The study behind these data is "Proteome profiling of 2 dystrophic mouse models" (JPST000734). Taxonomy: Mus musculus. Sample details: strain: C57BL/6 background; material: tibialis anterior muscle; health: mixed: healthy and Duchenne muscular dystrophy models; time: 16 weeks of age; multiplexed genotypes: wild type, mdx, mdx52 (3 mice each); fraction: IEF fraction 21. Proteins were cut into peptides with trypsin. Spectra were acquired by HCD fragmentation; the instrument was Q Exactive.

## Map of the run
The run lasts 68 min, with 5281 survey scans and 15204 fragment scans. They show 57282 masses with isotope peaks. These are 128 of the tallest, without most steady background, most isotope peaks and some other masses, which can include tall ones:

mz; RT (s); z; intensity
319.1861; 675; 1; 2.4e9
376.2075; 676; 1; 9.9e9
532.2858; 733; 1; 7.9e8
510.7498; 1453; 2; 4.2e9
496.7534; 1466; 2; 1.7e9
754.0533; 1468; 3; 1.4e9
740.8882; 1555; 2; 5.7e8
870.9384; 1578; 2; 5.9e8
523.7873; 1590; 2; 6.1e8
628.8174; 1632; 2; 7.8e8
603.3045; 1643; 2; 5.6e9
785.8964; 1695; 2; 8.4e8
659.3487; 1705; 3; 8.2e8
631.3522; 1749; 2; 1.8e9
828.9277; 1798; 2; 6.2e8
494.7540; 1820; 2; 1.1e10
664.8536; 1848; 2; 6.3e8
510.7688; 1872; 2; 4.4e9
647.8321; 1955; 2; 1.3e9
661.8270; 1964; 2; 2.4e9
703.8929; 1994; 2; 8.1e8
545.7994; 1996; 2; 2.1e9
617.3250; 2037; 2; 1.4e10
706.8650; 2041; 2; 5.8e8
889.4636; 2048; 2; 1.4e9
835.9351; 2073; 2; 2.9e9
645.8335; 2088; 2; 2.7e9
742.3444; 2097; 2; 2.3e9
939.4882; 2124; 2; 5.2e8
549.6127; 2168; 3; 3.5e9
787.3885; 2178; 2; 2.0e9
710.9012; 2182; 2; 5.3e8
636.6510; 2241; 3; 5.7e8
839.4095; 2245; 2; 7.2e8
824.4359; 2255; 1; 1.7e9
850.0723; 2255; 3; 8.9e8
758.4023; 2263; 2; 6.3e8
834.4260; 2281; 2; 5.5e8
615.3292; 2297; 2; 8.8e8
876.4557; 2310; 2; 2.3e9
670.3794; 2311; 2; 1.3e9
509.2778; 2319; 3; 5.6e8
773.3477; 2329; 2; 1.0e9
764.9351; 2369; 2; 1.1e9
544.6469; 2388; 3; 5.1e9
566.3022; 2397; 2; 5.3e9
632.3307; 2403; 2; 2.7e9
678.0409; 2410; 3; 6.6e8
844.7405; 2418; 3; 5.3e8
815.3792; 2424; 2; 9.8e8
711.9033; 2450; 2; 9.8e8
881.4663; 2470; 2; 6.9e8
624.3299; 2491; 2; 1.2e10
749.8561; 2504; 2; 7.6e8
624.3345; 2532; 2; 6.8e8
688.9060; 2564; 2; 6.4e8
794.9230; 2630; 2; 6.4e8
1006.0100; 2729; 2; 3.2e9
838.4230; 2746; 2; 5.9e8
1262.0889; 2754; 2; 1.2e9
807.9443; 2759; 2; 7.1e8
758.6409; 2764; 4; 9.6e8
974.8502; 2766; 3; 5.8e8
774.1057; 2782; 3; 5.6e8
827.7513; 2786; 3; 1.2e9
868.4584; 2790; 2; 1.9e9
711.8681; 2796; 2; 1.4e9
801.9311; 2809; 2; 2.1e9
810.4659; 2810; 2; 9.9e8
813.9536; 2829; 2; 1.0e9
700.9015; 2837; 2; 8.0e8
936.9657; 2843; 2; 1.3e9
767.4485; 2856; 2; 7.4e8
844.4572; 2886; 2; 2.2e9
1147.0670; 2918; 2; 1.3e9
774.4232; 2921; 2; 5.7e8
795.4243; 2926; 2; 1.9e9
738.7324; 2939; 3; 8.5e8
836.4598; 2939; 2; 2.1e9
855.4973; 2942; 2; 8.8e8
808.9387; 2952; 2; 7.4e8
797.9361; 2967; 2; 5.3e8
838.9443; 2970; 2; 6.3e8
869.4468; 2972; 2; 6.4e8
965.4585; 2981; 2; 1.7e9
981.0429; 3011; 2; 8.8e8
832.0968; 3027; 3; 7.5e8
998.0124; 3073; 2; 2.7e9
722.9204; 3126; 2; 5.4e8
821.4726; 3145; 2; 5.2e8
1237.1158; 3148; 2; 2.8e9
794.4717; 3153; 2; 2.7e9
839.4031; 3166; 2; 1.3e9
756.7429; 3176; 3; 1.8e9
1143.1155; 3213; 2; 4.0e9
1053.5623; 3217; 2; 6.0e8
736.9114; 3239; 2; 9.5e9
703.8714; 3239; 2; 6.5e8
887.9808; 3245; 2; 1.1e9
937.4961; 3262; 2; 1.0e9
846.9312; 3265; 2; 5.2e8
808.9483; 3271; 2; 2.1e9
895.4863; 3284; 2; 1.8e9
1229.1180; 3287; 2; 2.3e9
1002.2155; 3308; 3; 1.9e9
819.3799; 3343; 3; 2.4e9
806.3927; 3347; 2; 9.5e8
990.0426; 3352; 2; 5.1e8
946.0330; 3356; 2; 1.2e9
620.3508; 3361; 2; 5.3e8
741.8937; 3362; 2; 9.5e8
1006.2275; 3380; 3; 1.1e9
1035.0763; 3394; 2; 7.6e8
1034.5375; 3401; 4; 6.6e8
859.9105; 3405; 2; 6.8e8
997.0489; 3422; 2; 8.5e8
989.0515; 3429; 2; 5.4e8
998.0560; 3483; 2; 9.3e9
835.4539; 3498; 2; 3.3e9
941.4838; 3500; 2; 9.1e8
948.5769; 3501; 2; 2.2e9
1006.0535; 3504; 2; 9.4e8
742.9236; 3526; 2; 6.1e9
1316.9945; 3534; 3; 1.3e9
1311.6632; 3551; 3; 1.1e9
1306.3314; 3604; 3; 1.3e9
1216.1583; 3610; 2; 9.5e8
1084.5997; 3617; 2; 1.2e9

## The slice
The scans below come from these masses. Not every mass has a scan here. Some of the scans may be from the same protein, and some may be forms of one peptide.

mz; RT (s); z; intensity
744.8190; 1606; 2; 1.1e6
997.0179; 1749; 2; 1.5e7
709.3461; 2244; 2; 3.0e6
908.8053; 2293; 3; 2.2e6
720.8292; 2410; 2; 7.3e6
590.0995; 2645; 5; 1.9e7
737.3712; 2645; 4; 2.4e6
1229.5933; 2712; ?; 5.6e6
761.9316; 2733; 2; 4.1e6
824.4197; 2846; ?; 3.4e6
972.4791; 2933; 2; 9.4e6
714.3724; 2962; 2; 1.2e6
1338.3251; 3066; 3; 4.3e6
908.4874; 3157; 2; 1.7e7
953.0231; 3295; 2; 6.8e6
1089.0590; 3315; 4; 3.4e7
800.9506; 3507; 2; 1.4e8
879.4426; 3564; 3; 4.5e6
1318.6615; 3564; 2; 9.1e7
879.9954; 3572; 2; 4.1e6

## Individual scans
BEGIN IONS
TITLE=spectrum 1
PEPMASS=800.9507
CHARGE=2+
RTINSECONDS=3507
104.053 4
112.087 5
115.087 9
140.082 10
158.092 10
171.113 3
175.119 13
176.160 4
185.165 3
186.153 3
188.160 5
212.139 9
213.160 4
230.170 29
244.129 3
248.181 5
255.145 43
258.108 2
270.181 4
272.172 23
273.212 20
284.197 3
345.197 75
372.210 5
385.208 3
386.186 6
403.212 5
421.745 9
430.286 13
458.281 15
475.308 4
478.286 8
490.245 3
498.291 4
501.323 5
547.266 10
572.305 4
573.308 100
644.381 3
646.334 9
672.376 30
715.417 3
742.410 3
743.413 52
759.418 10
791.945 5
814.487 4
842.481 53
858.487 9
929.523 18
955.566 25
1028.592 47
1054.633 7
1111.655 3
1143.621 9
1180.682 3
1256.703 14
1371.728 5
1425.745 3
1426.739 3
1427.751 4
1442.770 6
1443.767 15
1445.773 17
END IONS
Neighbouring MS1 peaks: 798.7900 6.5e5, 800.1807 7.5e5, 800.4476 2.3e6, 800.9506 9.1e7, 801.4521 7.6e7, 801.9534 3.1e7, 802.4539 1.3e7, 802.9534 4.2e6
Fragment ions: imm(M) 104.053; imm(R-NH3) 112.087; y1-NH3 158.092; internal-VA 171.113; y1 175.119; internal-VL-CO 185.165; internal-VL 213.160; intact tag 230.170; internal-VGS 244.129; y2-NH3 255.145; internal-VAV 270.181; y2 272.172; internal-AVL 284.197; b1 345.197; internal-DVAV 385.208; y3-NH3 386.186; y3 403.212; a2 430.286; b2 458.281; y4 490.245; y5 547.266; b3 573.308; a4 644.381; y6 646.334; b4 672.376; a5 715.417; b5 743.413; y7 759.418; prec-H2O 2+ 791.945; a6 814.487; b6 842.481; y8 858.487; y9 929.523; b7 955.566; y10 1028.592; b8 1054.633; b9 1111.655; y11 1143.621; b10-H2O 1180.682; y12 1256.703
Peptide candidates:
1. [TMT6plex]-DLDVAVLVGSMPR, very strong, 99%

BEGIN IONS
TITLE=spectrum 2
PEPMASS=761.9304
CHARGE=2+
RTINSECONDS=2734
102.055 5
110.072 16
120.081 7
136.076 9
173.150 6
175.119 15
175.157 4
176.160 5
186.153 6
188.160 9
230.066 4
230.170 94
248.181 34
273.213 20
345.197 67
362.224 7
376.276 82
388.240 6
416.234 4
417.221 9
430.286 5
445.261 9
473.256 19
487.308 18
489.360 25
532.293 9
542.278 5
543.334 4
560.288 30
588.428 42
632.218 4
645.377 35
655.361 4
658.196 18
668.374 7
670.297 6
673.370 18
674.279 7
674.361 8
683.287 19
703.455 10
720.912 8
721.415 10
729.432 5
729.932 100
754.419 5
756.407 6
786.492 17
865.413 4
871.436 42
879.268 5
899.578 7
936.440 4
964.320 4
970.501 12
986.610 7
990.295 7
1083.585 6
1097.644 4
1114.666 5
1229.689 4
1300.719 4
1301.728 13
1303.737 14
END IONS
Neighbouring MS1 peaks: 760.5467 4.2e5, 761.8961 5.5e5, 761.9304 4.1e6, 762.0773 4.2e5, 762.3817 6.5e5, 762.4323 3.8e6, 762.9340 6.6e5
Fragment ions: intact tag 230.170; b1 345.197; y1 376.276; a2 445.261; b2 473.256; y2 489.360; a3 532.293; b3-H2O 542.278; b3 560.288; y3 588.428; a4 645.377; b4-H2O 655.361; b4 673.370; y4 703.455; prec-CH4SO 2+ 729.932; b5-CH4SO 756.407; y5-CH4SO 786.492; b6-CH4SO 871.436; y6-CH4SO 899.578; b7-CH4SO 970.501; y7-CH4SO 986.610; b8-CH4SO 1083.585; y8-CH4SO 1114.666
Peptide candidates:
1. [TMT6plex]-DQSIM[Oxidation]DVLK[TMT6plex], very strong, 99%

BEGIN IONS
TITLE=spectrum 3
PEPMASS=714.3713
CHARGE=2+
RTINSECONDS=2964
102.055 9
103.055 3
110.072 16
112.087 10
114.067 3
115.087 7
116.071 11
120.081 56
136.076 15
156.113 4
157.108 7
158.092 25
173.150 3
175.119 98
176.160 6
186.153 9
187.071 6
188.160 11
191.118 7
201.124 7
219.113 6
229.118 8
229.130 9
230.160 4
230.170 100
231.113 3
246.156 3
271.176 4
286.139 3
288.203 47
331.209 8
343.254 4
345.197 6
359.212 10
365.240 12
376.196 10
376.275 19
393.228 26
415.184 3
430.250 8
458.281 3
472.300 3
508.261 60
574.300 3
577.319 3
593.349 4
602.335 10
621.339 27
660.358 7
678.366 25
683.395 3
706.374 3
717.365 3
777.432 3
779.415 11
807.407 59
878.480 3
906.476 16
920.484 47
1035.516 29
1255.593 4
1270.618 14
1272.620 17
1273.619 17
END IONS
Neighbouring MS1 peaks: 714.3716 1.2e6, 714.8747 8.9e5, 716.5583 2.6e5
Fragment ions: imm(E) 102.055; imm(R-NH3) 112.087; imm(F) 120.081; imm(Y) 136.076; y1-H2O 157.108; y1-NH3 158.092; y1 175.119; internal-GE 187.071; internal-FA-CO 191.118; internal-DL-CO 201.124; internal-FA 219.113; internal-DL 229.118; y2-NH3 229.130; intact tag 230.170; y2 246.156; internal-DLG 286.139; a1 365.240; y3-NH3 376.196; internal-DLGE 415.184; b2 508.261; a3 593.349; b3 621.339; b4-H2O 660.358; b4 678.366; a5 779.415; b5 807.407; a6 878.480; b6 906.476; y8 920.484; b7 1035.516
Peptide candidates:
1. [TMT6plex]-YDLGEVEFAR, very strong, 99%

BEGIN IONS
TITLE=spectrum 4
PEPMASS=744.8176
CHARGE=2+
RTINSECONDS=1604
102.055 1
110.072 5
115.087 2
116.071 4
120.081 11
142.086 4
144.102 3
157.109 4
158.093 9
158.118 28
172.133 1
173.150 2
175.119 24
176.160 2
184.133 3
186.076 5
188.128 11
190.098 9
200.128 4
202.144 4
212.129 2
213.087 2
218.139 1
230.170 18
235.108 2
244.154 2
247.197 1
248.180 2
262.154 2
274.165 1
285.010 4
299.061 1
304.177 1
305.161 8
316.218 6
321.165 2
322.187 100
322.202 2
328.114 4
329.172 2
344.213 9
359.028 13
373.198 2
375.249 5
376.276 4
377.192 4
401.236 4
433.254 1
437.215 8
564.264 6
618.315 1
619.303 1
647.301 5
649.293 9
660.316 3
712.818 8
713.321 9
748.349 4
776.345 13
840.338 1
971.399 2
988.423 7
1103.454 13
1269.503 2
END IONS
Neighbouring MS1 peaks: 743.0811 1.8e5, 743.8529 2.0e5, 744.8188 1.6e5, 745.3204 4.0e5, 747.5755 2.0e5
Fragment ions: imm(E) 102.055; imm(F) 120.081; y1-H2O 157.109; y1-NH3 158.093; y1 175.119; internal-PD 213.087; intact tag 230.170; y2-H2O 304.177; y2-NH3 305.161; a1 316.218; y2 322.187; internal-PDD 328.114; b1 344.213; b2 401.236; y3 437.215; b3 564.264; b4-CH4SO 647.301; y5 649.293; prec-CH4SO 2+ 712.818; prec-CH4SO 2+ isotope 713.321; b5-CH4SO 776.345; b5 840.338; b7-CH4SO 988.423; b8-CH4SO 1103.454
Peptide candidates:
1. [TMT6plex]-NGM[Dioxidation]M[Oxidation]EPDDFR, strong, 90%

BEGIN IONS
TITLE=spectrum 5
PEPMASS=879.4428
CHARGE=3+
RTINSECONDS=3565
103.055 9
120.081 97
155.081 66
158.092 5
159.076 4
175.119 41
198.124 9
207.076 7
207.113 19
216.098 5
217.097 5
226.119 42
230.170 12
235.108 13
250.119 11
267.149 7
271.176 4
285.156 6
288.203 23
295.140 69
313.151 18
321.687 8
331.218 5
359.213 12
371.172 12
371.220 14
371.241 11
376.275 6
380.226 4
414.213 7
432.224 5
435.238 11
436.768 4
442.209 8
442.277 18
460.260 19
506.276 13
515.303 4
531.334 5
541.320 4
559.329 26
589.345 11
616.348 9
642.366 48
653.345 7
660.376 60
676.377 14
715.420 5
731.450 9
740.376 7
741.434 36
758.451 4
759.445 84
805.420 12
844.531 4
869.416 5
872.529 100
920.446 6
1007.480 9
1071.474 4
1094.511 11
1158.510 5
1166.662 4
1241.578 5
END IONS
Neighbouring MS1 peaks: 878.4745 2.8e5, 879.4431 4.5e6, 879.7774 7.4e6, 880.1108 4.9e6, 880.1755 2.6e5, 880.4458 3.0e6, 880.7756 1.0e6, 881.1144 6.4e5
Fragment ions: imm(F) 120.081; internal-PG 155.081; y1-NH3 158.092; internal-AS 159.076; y1 175.119; internal-SF-CO 207.113; internal-GAS 216.098; internal-SF-H2O 217.097; internal-PGA 226.119; intact tag 230.170; internal-SF 235.108; y2-NH3 271.176; y2 288.203; internal-PGAS 313.151; a1 331.218; b1 359.213; y3-CH4SO 371.241; y3 435.238; y4-CH4SO 442.277; b2 460.260; y4 506.276; a3 531.334; b3-H2O 541.320; b3 559.329; y5-CH4SO 589.345; b4-H2O 642.366; y5 653.345; b4 660.376; y6-CH4SO 676.377; a5 731.450; y6 740.376; b5-H2O 741.434; b5 759.445; y7-CH4SO 805.420; a6 844.531; y7 869.416; b6 872.529; y8-CH4SO 920.446; y9-CH4SO 1007.480; y9 1071.474; y10-CH4SO 1094.511; y10 1158.510; b10-H2O 1166.662; y11-CH4SO 1241.578
Peptide candidates:
1. [TMT6plex]-ETVTVLPGASFFSSDESFAM[Oxidation]IR, very strong, 99%

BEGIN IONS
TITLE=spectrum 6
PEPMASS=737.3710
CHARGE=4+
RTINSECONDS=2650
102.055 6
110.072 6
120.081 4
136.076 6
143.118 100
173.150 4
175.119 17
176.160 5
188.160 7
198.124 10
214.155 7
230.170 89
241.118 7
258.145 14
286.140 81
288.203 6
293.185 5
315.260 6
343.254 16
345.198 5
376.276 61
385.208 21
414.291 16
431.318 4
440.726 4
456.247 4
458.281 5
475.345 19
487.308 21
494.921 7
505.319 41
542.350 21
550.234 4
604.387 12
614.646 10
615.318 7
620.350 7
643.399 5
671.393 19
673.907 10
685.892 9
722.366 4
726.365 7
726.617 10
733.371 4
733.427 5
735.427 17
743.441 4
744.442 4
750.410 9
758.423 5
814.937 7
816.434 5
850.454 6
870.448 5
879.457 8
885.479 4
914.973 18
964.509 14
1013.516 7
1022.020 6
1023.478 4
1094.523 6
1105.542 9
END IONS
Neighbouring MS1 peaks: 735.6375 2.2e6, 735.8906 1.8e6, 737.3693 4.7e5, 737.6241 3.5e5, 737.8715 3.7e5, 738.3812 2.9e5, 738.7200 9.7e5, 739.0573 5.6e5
Fragment ions: imm(E) 102.055; intact tag 230.170; a1 315.260; b1 343.254; y1 376.276; b2 414.291; y2-H2O 487.308; y2 505.319; b3 542.350; y11 3+ 614.646; y3 620.350; a4 643.399; b4 671.393; y7 2+ 673.907; y4 733.427; b5 758.423; b8 1105.542
Peptide candidates:
1. [TMT6plex]-LAQESTMDVENDK[TMT6plex]QQLDEK[TMT6plex] with a potassium ion in place of a proton (+37.956 Da); the site is not settled, strong, 90%

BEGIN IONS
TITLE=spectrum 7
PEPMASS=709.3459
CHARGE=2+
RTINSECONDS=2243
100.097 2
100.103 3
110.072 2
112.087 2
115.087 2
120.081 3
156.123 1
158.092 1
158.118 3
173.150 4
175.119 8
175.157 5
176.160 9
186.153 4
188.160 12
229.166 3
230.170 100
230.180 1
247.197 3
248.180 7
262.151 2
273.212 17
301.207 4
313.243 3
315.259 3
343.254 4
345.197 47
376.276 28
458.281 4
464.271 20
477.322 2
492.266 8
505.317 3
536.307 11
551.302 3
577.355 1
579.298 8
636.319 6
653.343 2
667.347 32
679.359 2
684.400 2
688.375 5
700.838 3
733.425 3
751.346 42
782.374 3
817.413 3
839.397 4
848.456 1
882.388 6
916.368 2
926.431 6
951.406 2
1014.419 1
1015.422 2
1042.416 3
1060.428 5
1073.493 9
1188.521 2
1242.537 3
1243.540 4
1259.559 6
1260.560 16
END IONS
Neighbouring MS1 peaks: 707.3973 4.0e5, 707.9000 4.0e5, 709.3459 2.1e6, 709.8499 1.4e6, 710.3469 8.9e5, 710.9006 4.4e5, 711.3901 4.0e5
Fragment ions: imm(F) 120.081; intact tag 230.170; b1 345.197; y1 376.276; a2 464.271; b2 492.266; y2 536.307; a3 551.302; b3 579.298; b4 636.319; y3 667.347; prec-NH3 2+ 700.838; b5 751.346; y4 782.374; y5 839.397; b6 882.388; y6 926.431; a7 1014.419; b7 1042.416; y7 1073.493
Peptide candidates:
1. [TMT6plex]-DFSGDMC[Carbamidomethyl]K[TMT6plex], very strong, 99%

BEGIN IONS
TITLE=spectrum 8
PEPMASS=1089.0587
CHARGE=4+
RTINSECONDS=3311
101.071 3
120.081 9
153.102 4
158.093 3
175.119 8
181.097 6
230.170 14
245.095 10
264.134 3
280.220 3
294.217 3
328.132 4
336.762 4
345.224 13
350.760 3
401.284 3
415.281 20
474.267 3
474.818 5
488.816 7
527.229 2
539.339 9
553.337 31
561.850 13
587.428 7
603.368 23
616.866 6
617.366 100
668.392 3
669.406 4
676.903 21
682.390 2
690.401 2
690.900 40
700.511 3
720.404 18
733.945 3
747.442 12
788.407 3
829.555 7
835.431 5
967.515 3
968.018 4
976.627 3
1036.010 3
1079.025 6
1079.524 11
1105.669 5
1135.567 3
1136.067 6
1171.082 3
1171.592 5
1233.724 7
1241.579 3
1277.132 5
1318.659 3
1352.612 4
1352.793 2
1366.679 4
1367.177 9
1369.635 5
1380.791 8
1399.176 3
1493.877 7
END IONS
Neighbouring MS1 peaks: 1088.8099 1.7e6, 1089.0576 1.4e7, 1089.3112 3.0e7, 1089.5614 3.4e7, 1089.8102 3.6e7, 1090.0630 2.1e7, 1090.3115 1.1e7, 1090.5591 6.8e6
Fragment ions: imm(Q) 101.071; imm(F) 120.081; y1-NH3 158.093; y1 175.119; intact tag 230.170; internal-PM[Oxidation] 245.095; b1 2+ 294.217; y3 345.224; b2 2+ 350.760; b3 2+ 415.281; y4 474.267; b4 2+ 488.816; b5 2+ 553.337; b1 587.428; b6 2+ 617.366; b7-NH3 2+ 682.390; b7 2+ 690.900; b2 700.511; y6 720.404; b8 2+ 747.442; b3 829.555; y7 835.431; b4 976.627; y17 2+ 1079.025; y17 2+ isotope 1079.524; b5 1105.669; y18 2+ 1135.567; y18 2+ isotope 1136.067; y19 2+ 1171.082; y19 2+ isotope 1171.592; b6 1233.724; y11 1241.579; y12-NH3 1352.612; a7 1352.793; y12 1369.635; b7 1380.791; b8 1493.877
Peptide candidates:
1. [TMT6plex]-K[TMT6plex]IEFEQFLPM[Oxidation]M[Oxidation]QAISNNK[TMT6plex]DQGGYEDFVEGLR, very strong, 99%

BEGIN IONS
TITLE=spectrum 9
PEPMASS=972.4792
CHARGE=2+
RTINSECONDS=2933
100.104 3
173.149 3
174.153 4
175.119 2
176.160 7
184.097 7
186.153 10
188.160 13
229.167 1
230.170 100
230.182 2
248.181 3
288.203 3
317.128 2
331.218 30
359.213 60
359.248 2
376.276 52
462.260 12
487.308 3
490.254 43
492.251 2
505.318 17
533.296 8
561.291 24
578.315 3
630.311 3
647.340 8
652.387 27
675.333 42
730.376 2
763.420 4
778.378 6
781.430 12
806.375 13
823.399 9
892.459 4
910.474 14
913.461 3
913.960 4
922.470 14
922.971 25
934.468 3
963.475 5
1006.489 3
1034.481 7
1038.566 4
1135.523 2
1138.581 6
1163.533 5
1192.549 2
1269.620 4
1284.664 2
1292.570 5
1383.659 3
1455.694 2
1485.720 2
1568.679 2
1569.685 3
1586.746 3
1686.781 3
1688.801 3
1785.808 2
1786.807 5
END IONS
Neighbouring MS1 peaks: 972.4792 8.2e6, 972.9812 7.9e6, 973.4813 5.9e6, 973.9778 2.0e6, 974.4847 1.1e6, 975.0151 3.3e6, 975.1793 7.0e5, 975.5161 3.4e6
Fragment ions: intact tag 230.170; internal-MAN 317.128; a1 331.218; b1 359.213; y1-NH3 359.248; y1 376.276; a2 462.260; y2-H2O 487.308; b2 490.254; y2 505.318; a3 533.296; b3 561.291; a4 647.340; y3 652.387; b4 675.333; y4-H2O 763.420; a5 778.378; y4 781.430; b5 806.375; y5-H2O 892.459; y5 910.474; prec-H2O 2+ 963.475; a6 1006.489; b6 1034.481; y6 1138.581; b7 1163.533; y7 1269.620; b8 1292.570; y8 1383.659; b10 1568.679
Peptide candidates:
1. [TMT6plex]-EMANMK[Succinyl]EEFEK[TMT6plex], strong, 90%

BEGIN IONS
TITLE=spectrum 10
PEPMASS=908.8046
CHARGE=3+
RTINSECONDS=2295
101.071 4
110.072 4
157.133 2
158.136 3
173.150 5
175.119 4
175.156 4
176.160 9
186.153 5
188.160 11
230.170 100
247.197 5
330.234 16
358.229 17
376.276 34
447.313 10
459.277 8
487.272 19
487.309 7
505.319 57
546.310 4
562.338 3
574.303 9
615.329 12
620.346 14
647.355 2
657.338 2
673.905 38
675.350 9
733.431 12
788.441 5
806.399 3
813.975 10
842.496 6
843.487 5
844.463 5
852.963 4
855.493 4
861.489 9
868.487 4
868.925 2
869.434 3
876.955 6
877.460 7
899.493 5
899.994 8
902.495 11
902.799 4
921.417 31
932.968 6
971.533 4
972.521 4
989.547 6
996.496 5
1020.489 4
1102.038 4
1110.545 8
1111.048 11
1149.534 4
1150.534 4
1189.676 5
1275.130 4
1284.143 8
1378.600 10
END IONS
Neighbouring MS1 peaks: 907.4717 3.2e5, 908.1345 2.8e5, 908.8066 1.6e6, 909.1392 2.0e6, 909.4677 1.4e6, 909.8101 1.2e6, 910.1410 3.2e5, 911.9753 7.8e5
Compared with scan 6, this peptide measures about 222.06 Da lighter. The peaks in common include scan 6's y1, y2, y3, y4 and y7 2+.
Fragment ions: imm(Q) 101.071; intact tag 230.170; a1 330.234; b1 358.229; y1 376.276; a2 459.277; b2 487.272; y2-H2O 487.309; y2 505.319; a3 546.310; b3 574.303; y3 620.346; a4 647.355; b4-H2O 657.338; y7 2+ 673.905; b4 675.350; y4 733.431; y9 2+ 788.441; b5 806.399; y5-NH3 844.463; y10 2+ 852.963; y5 861.489; y11 2+ 902.495; prec-H2O 3+ 902.799; b6 921.417; y6-H2O 971.533; y6-NH3 972.521; y6 989.547; b13 2+ 996.496; b7 1020.489; b15-NH3 2+ 1102.038; b15 2+ 1110.545; y15-NH3 2+ 1111.048; b8 1149.534; b8 isotope 1150.534; b10 1378.600
Peptide candidates:
1. [TMT6plex]-QESTMDVENDK[TMT6plex]QQLDEK[TMT6plex], very strong, 99%

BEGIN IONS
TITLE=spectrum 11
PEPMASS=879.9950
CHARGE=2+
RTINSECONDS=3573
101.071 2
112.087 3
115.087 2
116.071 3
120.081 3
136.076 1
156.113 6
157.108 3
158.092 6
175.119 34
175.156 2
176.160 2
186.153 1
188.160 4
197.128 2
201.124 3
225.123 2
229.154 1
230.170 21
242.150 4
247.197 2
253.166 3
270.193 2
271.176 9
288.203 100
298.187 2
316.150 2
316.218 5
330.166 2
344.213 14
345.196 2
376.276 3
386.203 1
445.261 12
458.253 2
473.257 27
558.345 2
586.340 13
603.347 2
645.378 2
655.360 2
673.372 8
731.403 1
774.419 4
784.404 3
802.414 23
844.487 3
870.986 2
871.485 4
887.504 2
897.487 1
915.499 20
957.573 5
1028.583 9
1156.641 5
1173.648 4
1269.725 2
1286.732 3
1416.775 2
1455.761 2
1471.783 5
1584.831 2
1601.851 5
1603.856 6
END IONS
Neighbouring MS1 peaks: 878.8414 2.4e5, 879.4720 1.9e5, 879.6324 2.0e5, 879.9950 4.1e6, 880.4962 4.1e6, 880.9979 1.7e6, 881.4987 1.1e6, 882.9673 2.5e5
Fragment ions: imm(Q) 101.071; imm(R-NH3) 112.087; y1-H2O 157.108; y1-NH3 158.092; y1 175.119; internal-LS 201.124; intact tag 230.170; internal-LQ 242.150; y2-H2O 270.193; y2-NH3 271.176; y2 288.203; internal-LSD 316.150; a1 316.218; internal-ELS 330.166; b1 344.213; y3-NH3 386.203; a2 445.261; b2 473.257; a3 558.345; b3 586.340; y5 603.347; a4 645.378; b4-H2O 655.360; b4 673.372; y6 731.403; a5 774.419; b5-H2O 784.404; b5 802.414; y7 844.487; prec-H2O 2+ 870.986; prec-NH3 2+ 871.485; a6 887.504; b6-H2O 897.487; b6 915.499; y8 957.573; b7 1028.583; b8 1156.641; y10 1173.648; b9 1269.725; y11 1286.732; b11 1471.783
Peptide candidates:
1. [TMT6plex]-NELSELLQLSDIR, very strong, 99%

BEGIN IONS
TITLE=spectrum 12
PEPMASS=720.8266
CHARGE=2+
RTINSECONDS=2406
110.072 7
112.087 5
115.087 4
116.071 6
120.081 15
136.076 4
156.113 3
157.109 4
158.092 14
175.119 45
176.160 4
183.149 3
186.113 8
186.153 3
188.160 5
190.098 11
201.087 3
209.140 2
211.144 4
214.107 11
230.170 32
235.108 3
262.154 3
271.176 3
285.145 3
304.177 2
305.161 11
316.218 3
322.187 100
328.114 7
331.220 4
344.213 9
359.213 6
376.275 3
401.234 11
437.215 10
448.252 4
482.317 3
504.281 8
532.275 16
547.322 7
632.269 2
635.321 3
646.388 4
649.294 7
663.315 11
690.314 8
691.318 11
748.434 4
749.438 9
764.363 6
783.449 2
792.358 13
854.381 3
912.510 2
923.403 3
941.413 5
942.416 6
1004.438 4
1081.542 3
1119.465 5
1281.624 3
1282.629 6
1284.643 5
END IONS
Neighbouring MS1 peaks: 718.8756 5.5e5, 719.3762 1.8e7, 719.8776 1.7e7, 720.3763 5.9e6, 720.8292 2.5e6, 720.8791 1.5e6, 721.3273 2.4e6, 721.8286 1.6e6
Compared with scan 4, the neutral mass is about 47.98 Da lighter. The peaks in common include scan 4's b1, b2, y1, y2, y3 and y5. Moved by the same mass: scan 4's b5 to 792.358.
Fragment ions: imm(R-NH3) 112.087; imm(F) 120.081; y1-H2O 157.109; y1-NH3 158.092; y1 175.119; intact tag 230.170; y2-H2O 304.177; y2-NH3 305.161; a1 316.218; y2 322.187; internal-PDD 328.114; b1 344.213; b2 401.234; y3 437.215; a3 504.281; b3 532.275; y5-NH3 632.269; a4 635.321; y5 649.294; b4 663.315; a5 764.363; b5 792.358; b7 1004.438; b8 1119.465
Peptide candidates:
1. [TMT6plex]-NGMMEPDDFR, very strong, 99%

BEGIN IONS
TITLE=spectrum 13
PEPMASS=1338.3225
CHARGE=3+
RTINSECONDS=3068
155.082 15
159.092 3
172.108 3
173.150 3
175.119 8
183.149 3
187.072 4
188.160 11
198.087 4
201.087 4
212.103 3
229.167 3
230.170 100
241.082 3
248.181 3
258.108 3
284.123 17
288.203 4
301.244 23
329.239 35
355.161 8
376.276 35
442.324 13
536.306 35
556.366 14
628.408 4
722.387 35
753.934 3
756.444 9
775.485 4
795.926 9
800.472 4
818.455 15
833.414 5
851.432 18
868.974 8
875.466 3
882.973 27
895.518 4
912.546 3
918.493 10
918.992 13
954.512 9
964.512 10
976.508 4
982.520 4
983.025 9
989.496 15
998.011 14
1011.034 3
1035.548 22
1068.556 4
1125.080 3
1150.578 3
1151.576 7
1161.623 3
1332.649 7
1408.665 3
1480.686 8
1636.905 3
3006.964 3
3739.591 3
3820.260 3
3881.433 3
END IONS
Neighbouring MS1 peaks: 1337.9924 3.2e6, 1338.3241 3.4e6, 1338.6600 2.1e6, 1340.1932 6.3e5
Fragment ions: internal-GP 155.082; imm(W) 159.092; internal-GE 187.072; internal-AE 201.087; internal-GGP 212.103; intact tag 230.170; internal-GEA 258.108; internal-PGE 284.123; a1 301.244; b1 329.239; internal-PGEA 355.161; y1 376.276; b2 442.324; y2 536.306; b3 556.366; y3 722.387; b14 2+ 753.934; b5 756.444; b15 2+ 818.455; y4-H2O 833.414; y4 851.432; b16 2+ 882.973; b6-NH3 895.518; b6 912.546; b17 2+ 918.493; b17 2+ isotope 918.992; y5 964.512; b19 2+ 982.520; b19 2+ isotope 983.025; b20 2+ 1011.034; y6 1035.548; b24 2+ 1125.080; y7 1150.578; y7 isotope 1151.576; y9 1408.665
Peptide candidates:
1. [TMT6plex]-VLNAERPLAGAAGGEEAAGGGGGGPGEAEEDALEWC[Carbamidomethyl]K[TMT6plex] isolated at M+2, very strong, 99%

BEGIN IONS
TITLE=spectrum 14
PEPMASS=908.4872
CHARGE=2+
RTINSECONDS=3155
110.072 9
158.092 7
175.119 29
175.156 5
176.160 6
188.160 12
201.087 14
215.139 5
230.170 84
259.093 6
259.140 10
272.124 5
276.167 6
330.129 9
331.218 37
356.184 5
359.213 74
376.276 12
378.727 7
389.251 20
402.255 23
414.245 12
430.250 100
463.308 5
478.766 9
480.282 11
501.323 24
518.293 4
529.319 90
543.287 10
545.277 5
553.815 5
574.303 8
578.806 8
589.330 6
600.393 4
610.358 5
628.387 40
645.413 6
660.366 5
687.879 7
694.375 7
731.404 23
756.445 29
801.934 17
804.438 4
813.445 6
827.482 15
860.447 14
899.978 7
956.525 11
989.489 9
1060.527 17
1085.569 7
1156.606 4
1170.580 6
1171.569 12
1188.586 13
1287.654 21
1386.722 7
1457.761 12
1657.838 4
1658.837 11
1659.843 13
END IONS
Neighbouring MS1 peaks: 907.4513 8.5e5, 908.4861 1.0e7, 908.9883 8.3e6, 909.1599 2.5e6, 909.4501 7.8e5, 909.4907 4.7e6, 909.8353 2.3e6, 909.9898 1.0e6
Fragment ions: y1-NH3 158.092; y1 175.119; internal-AE 201.087; internal-IT 215.139; intact tag 230.170; internal-EE 259.093; y2-NH3 259.140; internal-EAA 272.124; y2 276.167; internal-AEE 330.129; a1 331.218; b1 359.213; y3 389.251; a2 402.255; b2 430.250; a3 501.323; y4 518.293; b3 529.319; y5 589.330; a4 600.393; b4 628.387; y6 660.366; y7 731.404; b5 756.445; b6 827.482; y8 860.447; prec-NH3 2+ 899.978; b7 956.525; y9 989.489; y10 1060.527; b8 1085.569; b9 1156.606; y11-H2O 1170.580; y11-NH3 1171.569; y11 1188.586; y12 1287.654; y13 1386.722; y14 1457.761
Peptide candidates:
1. [TMT6plex]-EAVVQAEEAAAEITR, very strong, 99%

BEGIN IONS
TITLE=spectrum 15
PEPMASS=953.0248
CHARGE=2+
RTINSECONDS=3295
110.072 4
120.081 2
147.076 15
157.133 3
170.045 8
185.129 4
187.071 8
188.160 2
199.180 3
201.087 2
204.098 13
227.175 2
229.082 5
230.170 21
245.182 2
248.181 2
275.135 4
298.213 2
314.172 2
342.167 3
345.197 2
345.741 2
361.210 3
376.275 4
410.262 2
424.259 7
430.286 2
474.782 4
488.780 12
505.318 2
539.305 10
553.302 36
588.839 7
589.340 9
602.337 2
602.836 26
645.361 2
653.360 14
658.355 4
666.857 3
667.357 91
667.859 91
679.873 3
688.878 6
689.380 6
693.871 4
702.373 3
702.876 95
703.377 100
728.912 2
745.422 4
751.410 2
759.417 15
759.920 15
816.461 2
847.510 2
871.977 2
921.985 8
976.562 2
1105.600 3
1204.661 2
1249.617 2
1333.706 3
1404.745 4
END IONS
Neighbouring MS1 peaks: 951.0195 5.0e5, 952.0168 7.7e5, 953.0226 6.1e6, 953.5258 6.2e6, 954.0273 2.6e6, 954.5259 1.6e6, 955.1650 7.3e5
Fragment ions: y1 147.076; internal-AL-CO 157.133; internal-AL 185.129; y2-NH3 187.071; internal-LL-CO 199.180; internal-EA 201.087; y2 204.098; internal-LL 227.175; intact tag 230.170; y3 275.135; internal-ALL 298.213; internal-EAL 314.172; b1 361.210; b6 2+ 602.836; b7-H2O 2+ 658.355; b7 2+ 667.357; b7 2+ isotope 667.859; b8-H2O 2+ 693.871; b8 2+ 702.876; b8 2+ isotope 703.377; b9 2+ 759.417; b9 2+ isotope 759.920; b3 847.510; b4 976.562; b5 1105.600; b6 1204.661; b7 1333.706; b8 1404.745
Peptide candidates:
1. [TMT6plex]-MK[TMT6plex]EEEVEALLAGQ, very strong, 99%

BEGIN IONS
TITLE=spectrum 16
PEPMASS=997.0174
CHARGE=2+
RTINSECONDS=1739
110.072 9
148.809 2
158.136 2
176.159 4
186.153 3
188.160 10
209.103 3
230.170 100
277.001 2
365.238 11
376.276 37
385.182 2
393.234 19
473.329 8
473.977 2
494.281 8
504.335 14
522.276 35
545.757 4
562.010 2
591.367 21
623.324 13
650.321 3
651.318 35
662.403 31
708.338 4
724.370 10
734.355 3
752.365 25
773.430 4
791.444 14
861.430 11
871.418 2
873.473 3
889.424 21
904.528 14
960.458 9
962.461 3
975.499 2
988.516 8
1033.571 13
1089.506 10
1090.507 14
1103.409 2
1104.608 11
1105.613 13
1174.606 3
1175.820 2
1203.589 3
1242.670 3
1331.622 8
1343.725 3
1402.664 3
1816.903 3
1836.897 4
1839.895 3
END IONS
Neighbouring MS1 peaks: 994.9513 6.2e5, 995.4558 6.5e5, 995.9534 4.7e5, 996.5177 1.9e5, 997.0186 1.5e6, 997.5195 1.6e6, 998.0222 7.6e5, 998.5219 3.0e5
Fragment ions: imm(H) 110.072; internal-HA 209.103; intact tag 230.170; a1 365.238; y1 376.276; b1 393.234; a2 494.281; y2 504.335; b2 522.276; y3 591.367; a3 623.324; b3 651.318; y4 662.403; a4 724.370; b4-H2O 734.355; b4 752.365; y5-H2O 773.430; y5 791.444; a5 861.430; b5-H2O 871.418; b5 889.424; y6 904.528; b6 960.458; y7 1033.571; b7 1089.506; b7 isotope 1090.507; y8 1104.608; y8 isotope 1105.613; b9 1331.622; b10 1402.664
Peptide candidates:
1. [TMT6plex]-YEETHAELEASQK[TMT6plex], very strong, 99%

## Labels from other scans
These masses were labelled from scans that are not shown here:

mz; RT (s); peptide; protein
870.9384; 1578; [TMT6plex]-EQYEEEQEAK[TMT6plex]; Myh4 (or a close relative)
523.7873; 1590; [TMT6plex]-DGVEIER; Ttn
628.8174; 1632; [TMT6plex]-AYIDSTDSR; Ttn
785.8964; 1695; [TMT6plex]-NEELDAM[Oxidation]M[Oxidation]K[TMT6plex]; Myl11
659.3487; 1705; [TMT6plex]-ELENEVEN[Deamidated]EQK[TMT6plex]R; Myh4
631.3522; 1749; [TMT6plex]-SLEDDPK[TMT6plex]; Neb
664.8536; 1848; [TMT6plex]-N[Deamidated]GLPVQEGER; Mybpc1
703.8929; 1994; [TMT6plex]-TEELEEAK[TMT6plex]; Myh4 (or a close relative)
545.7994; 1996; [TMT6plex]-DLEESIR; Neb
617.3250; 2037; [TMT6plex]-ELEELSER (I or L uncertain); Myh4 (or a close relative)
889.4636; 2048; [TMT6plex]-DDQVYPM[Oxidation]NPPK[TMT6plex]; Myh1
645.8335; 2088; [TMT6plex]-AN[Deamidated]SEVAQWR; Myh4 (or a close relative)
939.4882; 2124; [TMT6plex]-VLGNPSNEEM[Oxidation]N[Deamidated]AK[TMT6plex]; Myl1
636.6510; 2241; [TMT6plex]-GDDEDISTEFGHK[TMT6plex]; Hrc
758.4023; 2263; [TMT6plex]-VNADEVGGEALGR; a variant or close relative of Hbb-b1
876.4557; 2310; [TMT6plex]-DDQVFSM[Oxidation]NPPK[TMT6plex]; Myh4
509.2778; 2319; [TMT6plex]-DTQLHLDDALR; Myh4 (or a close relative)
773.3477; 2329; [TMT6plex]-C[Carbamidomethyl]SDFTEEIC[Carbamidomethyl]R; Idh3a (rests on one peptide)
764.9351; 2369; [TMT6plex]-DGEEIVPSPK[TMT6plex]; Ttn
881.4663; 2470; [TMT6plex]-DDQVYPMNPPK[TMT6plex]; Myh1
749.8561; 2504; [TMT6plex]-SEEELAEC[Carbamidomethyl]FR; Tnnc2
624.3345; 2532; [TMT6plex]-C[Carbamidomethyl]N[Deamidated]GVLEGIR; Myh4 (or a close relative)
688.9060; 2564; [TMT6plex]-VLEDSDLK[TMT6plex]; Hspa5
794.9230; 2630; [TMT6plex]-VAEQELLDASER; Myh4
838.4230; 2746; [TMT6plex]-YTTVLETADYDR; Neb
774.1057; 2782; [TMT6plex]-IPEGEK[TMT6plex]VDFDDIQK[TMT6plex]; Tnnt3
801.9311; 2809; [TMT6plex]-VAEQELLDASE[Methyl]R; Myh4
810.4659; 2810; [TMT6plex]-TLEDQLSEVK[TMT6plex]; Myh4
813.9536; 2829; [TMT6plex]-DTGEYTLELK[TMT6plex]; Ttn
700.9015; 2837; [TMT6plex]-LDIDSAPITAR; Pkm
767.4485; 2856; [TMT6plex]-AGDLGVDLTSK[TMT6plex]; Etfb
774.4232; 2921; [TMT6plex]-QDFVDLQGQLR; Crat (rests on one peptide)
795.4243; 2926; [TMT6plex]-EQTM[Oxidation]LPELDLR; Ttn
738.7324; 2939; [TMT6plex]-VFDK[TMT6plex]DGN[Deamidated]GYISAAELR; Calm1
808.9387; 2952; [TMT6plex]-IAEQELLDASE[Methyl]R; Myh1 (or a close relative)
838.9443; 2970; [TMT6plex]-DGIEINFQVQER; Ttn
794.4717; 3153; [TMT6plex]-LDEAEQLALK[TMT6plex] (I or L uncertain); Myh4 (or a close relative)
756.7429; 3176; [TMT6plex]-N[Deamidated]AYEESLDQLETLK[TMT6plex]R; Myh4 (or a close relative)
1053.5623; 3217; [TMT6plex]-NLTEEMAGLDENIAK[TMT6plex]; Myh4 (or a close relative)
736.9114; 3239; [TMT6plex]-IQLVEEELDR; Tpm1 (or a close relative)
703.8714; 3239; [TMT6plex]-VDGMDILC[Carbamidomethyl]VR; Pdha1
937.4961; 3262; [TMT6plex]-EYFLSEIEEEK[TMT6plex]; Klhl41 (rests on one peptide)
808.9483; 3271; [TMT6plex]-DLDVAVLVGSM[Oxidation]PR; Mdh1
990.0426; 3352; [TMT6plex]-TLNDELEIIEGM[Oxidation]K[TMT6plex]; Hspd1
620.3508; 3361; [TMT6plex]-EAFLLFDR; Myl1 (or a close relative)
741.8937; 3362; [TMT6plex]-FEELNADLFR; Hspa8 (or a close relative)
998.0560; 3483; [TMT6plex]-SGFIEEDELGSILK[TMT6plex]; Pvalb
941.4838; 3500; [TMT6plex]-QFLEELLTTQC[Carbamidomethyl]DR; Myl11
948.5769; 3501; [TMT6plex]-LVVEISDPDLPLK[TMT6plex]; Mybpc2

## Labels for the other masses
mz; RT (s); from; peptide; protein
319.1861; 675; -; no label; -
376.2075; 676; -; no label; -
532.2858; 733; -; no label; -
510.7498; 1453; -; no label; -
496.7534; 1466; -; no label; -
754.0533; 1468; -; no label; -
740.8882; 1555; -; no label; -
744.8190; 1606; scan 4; [TMT6plex]-NGM[Dioxidation]M[Oxidation]EPDDFR; Actn3
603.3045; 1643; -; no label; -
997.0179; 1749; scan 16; [TMT6plex]-YEETHAELEASQK[TMT6plex]; Myh1 (or a close relative)
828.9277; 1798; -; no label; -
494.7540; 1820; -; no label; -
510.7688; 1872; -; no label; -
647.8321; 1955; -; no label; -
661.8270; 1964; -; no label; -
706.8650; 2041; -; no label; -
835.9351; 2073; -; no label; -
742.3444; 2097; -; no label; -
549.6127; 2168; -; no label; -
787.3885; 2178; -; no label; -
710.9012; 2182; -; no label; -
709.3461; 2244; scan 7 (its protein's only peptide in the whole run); [TMT6plex]-DFSGDMC[Carbamidomethyl]K[TMT6plex]; Ubtf (rests on one peptide)
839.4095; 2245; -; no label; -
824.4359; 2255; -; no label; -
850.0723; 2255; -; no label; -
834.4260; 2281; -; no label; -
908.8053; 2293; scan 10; [TMT6plex]-QESTMDVENDK[TMT6plex]QQLDEK[TMT6plex]; Myh1
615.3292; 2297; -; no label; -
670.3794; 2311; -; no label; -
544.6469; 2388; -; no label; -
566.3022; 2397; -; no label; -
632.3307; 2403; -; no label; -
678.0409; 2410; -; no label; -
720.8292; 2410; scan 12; [TMT6plex]-NGMMEPDDFR; Actn3
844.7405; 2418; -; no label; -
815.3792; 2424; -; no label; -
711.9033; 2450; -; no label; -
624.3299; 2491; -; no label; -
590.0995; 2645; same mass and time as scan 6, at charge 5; [TMT6plex]-LAQESTMDVENDK[TMT6plex]QQLDEK[TMT6plex] + a potassium ion in place of a proton (+37.956 Da) (site open); Myh1
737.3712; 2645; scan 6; [TMT6plex]-LAQESTMDVENDK[TMT6plex]QQLDEK[TMT6plex] plus a potassium ion in place of a proton (+37.956 Da), site not determined; Myh1
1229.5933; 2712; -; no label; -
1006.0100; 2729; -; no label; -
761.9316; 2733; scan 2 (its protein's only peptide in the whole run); [TMT6plex]-DQSIM[Oxidation]DVLK[TMT6plex]; Ubr3 (rests on one peptide)
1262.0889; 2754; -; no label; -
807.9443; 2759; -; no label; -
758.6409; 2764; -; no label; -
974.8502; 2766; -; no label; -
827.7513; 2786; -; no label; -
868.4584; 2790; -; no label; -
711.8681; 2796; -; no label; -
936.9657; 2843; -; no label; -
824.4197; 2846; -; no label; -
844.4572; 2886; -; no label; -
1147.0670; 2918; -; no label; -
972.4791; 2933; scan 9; [TMT6plex]-EMANMK[Succinyl]EEFEK[TMT6plex]; Myh1
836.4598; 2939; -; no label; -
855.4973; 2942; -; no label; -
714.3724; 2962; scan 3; [TMT6plex]-YDLGEVEFAR; Actn3
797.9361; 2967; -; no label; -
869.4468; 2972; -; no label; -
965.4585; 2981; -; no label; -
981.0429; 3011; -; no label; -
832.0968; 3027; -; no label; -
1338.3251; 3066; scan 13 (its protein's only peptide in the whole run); [TMT6plex]-VLNAERPLAGAAGGEEAAGGGGGGPGEAEEDALEWC[Carbamidomethyl]K[TMT6plex] isolated at M+2; Ubr3 (rests on one peptide)
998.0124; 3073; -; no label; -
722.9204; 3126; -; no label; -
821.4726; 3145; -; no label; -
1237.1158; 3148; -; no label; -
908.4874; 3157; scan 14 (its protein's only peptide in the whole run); [TMT6plex]-EAVVQAEEAAAEITR; Nop56 (rests on one peptide)
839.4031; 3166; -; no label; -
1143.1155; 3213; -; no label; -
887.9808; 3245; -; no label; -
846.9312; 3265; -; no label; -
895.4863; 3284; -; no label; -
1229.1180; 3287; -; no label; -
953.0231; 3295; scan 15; [TMT6plex]-MK[TMT6plex]EEEVEALLAGQ; Myl1
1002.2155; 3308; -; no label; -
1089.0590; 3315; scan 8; [TMT6plex]-K[TMT6plex]IEFEQFLPM[Oxidation]M[Oxidation]QAISNNK[TMT6plex]DQGGYEDFVEGLR; Myl1
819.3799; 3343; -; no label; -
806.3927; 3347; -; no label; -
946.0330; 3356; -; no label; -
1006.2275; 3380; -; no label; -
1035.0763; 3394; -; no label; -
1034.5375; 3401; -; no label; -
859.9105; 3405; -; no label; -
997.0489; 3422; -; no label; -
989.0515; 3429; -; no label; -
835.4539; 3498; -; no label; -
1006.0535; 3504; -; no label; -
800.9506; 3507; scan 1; [TMT6plex]-DLDVAVLVGSMPR; Mdh1
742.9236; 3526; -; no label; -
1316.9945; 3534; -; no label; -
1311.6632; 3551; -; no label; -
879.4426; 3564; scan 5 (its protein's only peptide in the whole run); [TMT6plex]-ETVTVLPGASFFSSDESFAM[Oxidation]IR; Oxct1 (rests on one peptide)
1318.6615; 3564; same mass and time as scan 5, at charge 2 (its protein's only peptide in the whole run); [TMT6plex]-ETVTVLPGASFFSSDESFAM[Oxidation]IR; Oxct1 (rests on one peptide)
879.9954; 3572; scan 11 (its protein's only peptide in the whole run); [TMT6plex]-NELSELLQLSDIR; TCAIM (rests on one peptide)
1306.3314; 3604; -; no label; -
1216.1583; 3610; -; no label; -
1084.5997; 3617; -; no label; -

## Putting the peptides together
- Scans 2 and 13: 2 peptides of E3 ubiquitin-protein ligase UBR3 (Ubr3, Q5U430). These scans cover residues 59-95 and 369-377 of its 1889 residues.
- Scans 3, 4 and 12: 2 peptides of Alpha-actinin-3 (Actn3, O88990). These scans cover residues 776-785 and 793-802 of its 900 residues.
- Scans 6, 9, 10 and 16: 4 peptides of Myosin-1 (Myh1, Q5SX40). These scans cover residues 855-865, 1068-1086 and 1467-1479 of its 1942 residues. 1 of the peptides could also come from a close relative.
- Scans 8 and 15: 2 peptides of Myosin light chain 1/3, skeletal muscle isoform (Myl1, P05977). These scans cover residues 101-131 and 157-169 of its 188 residues.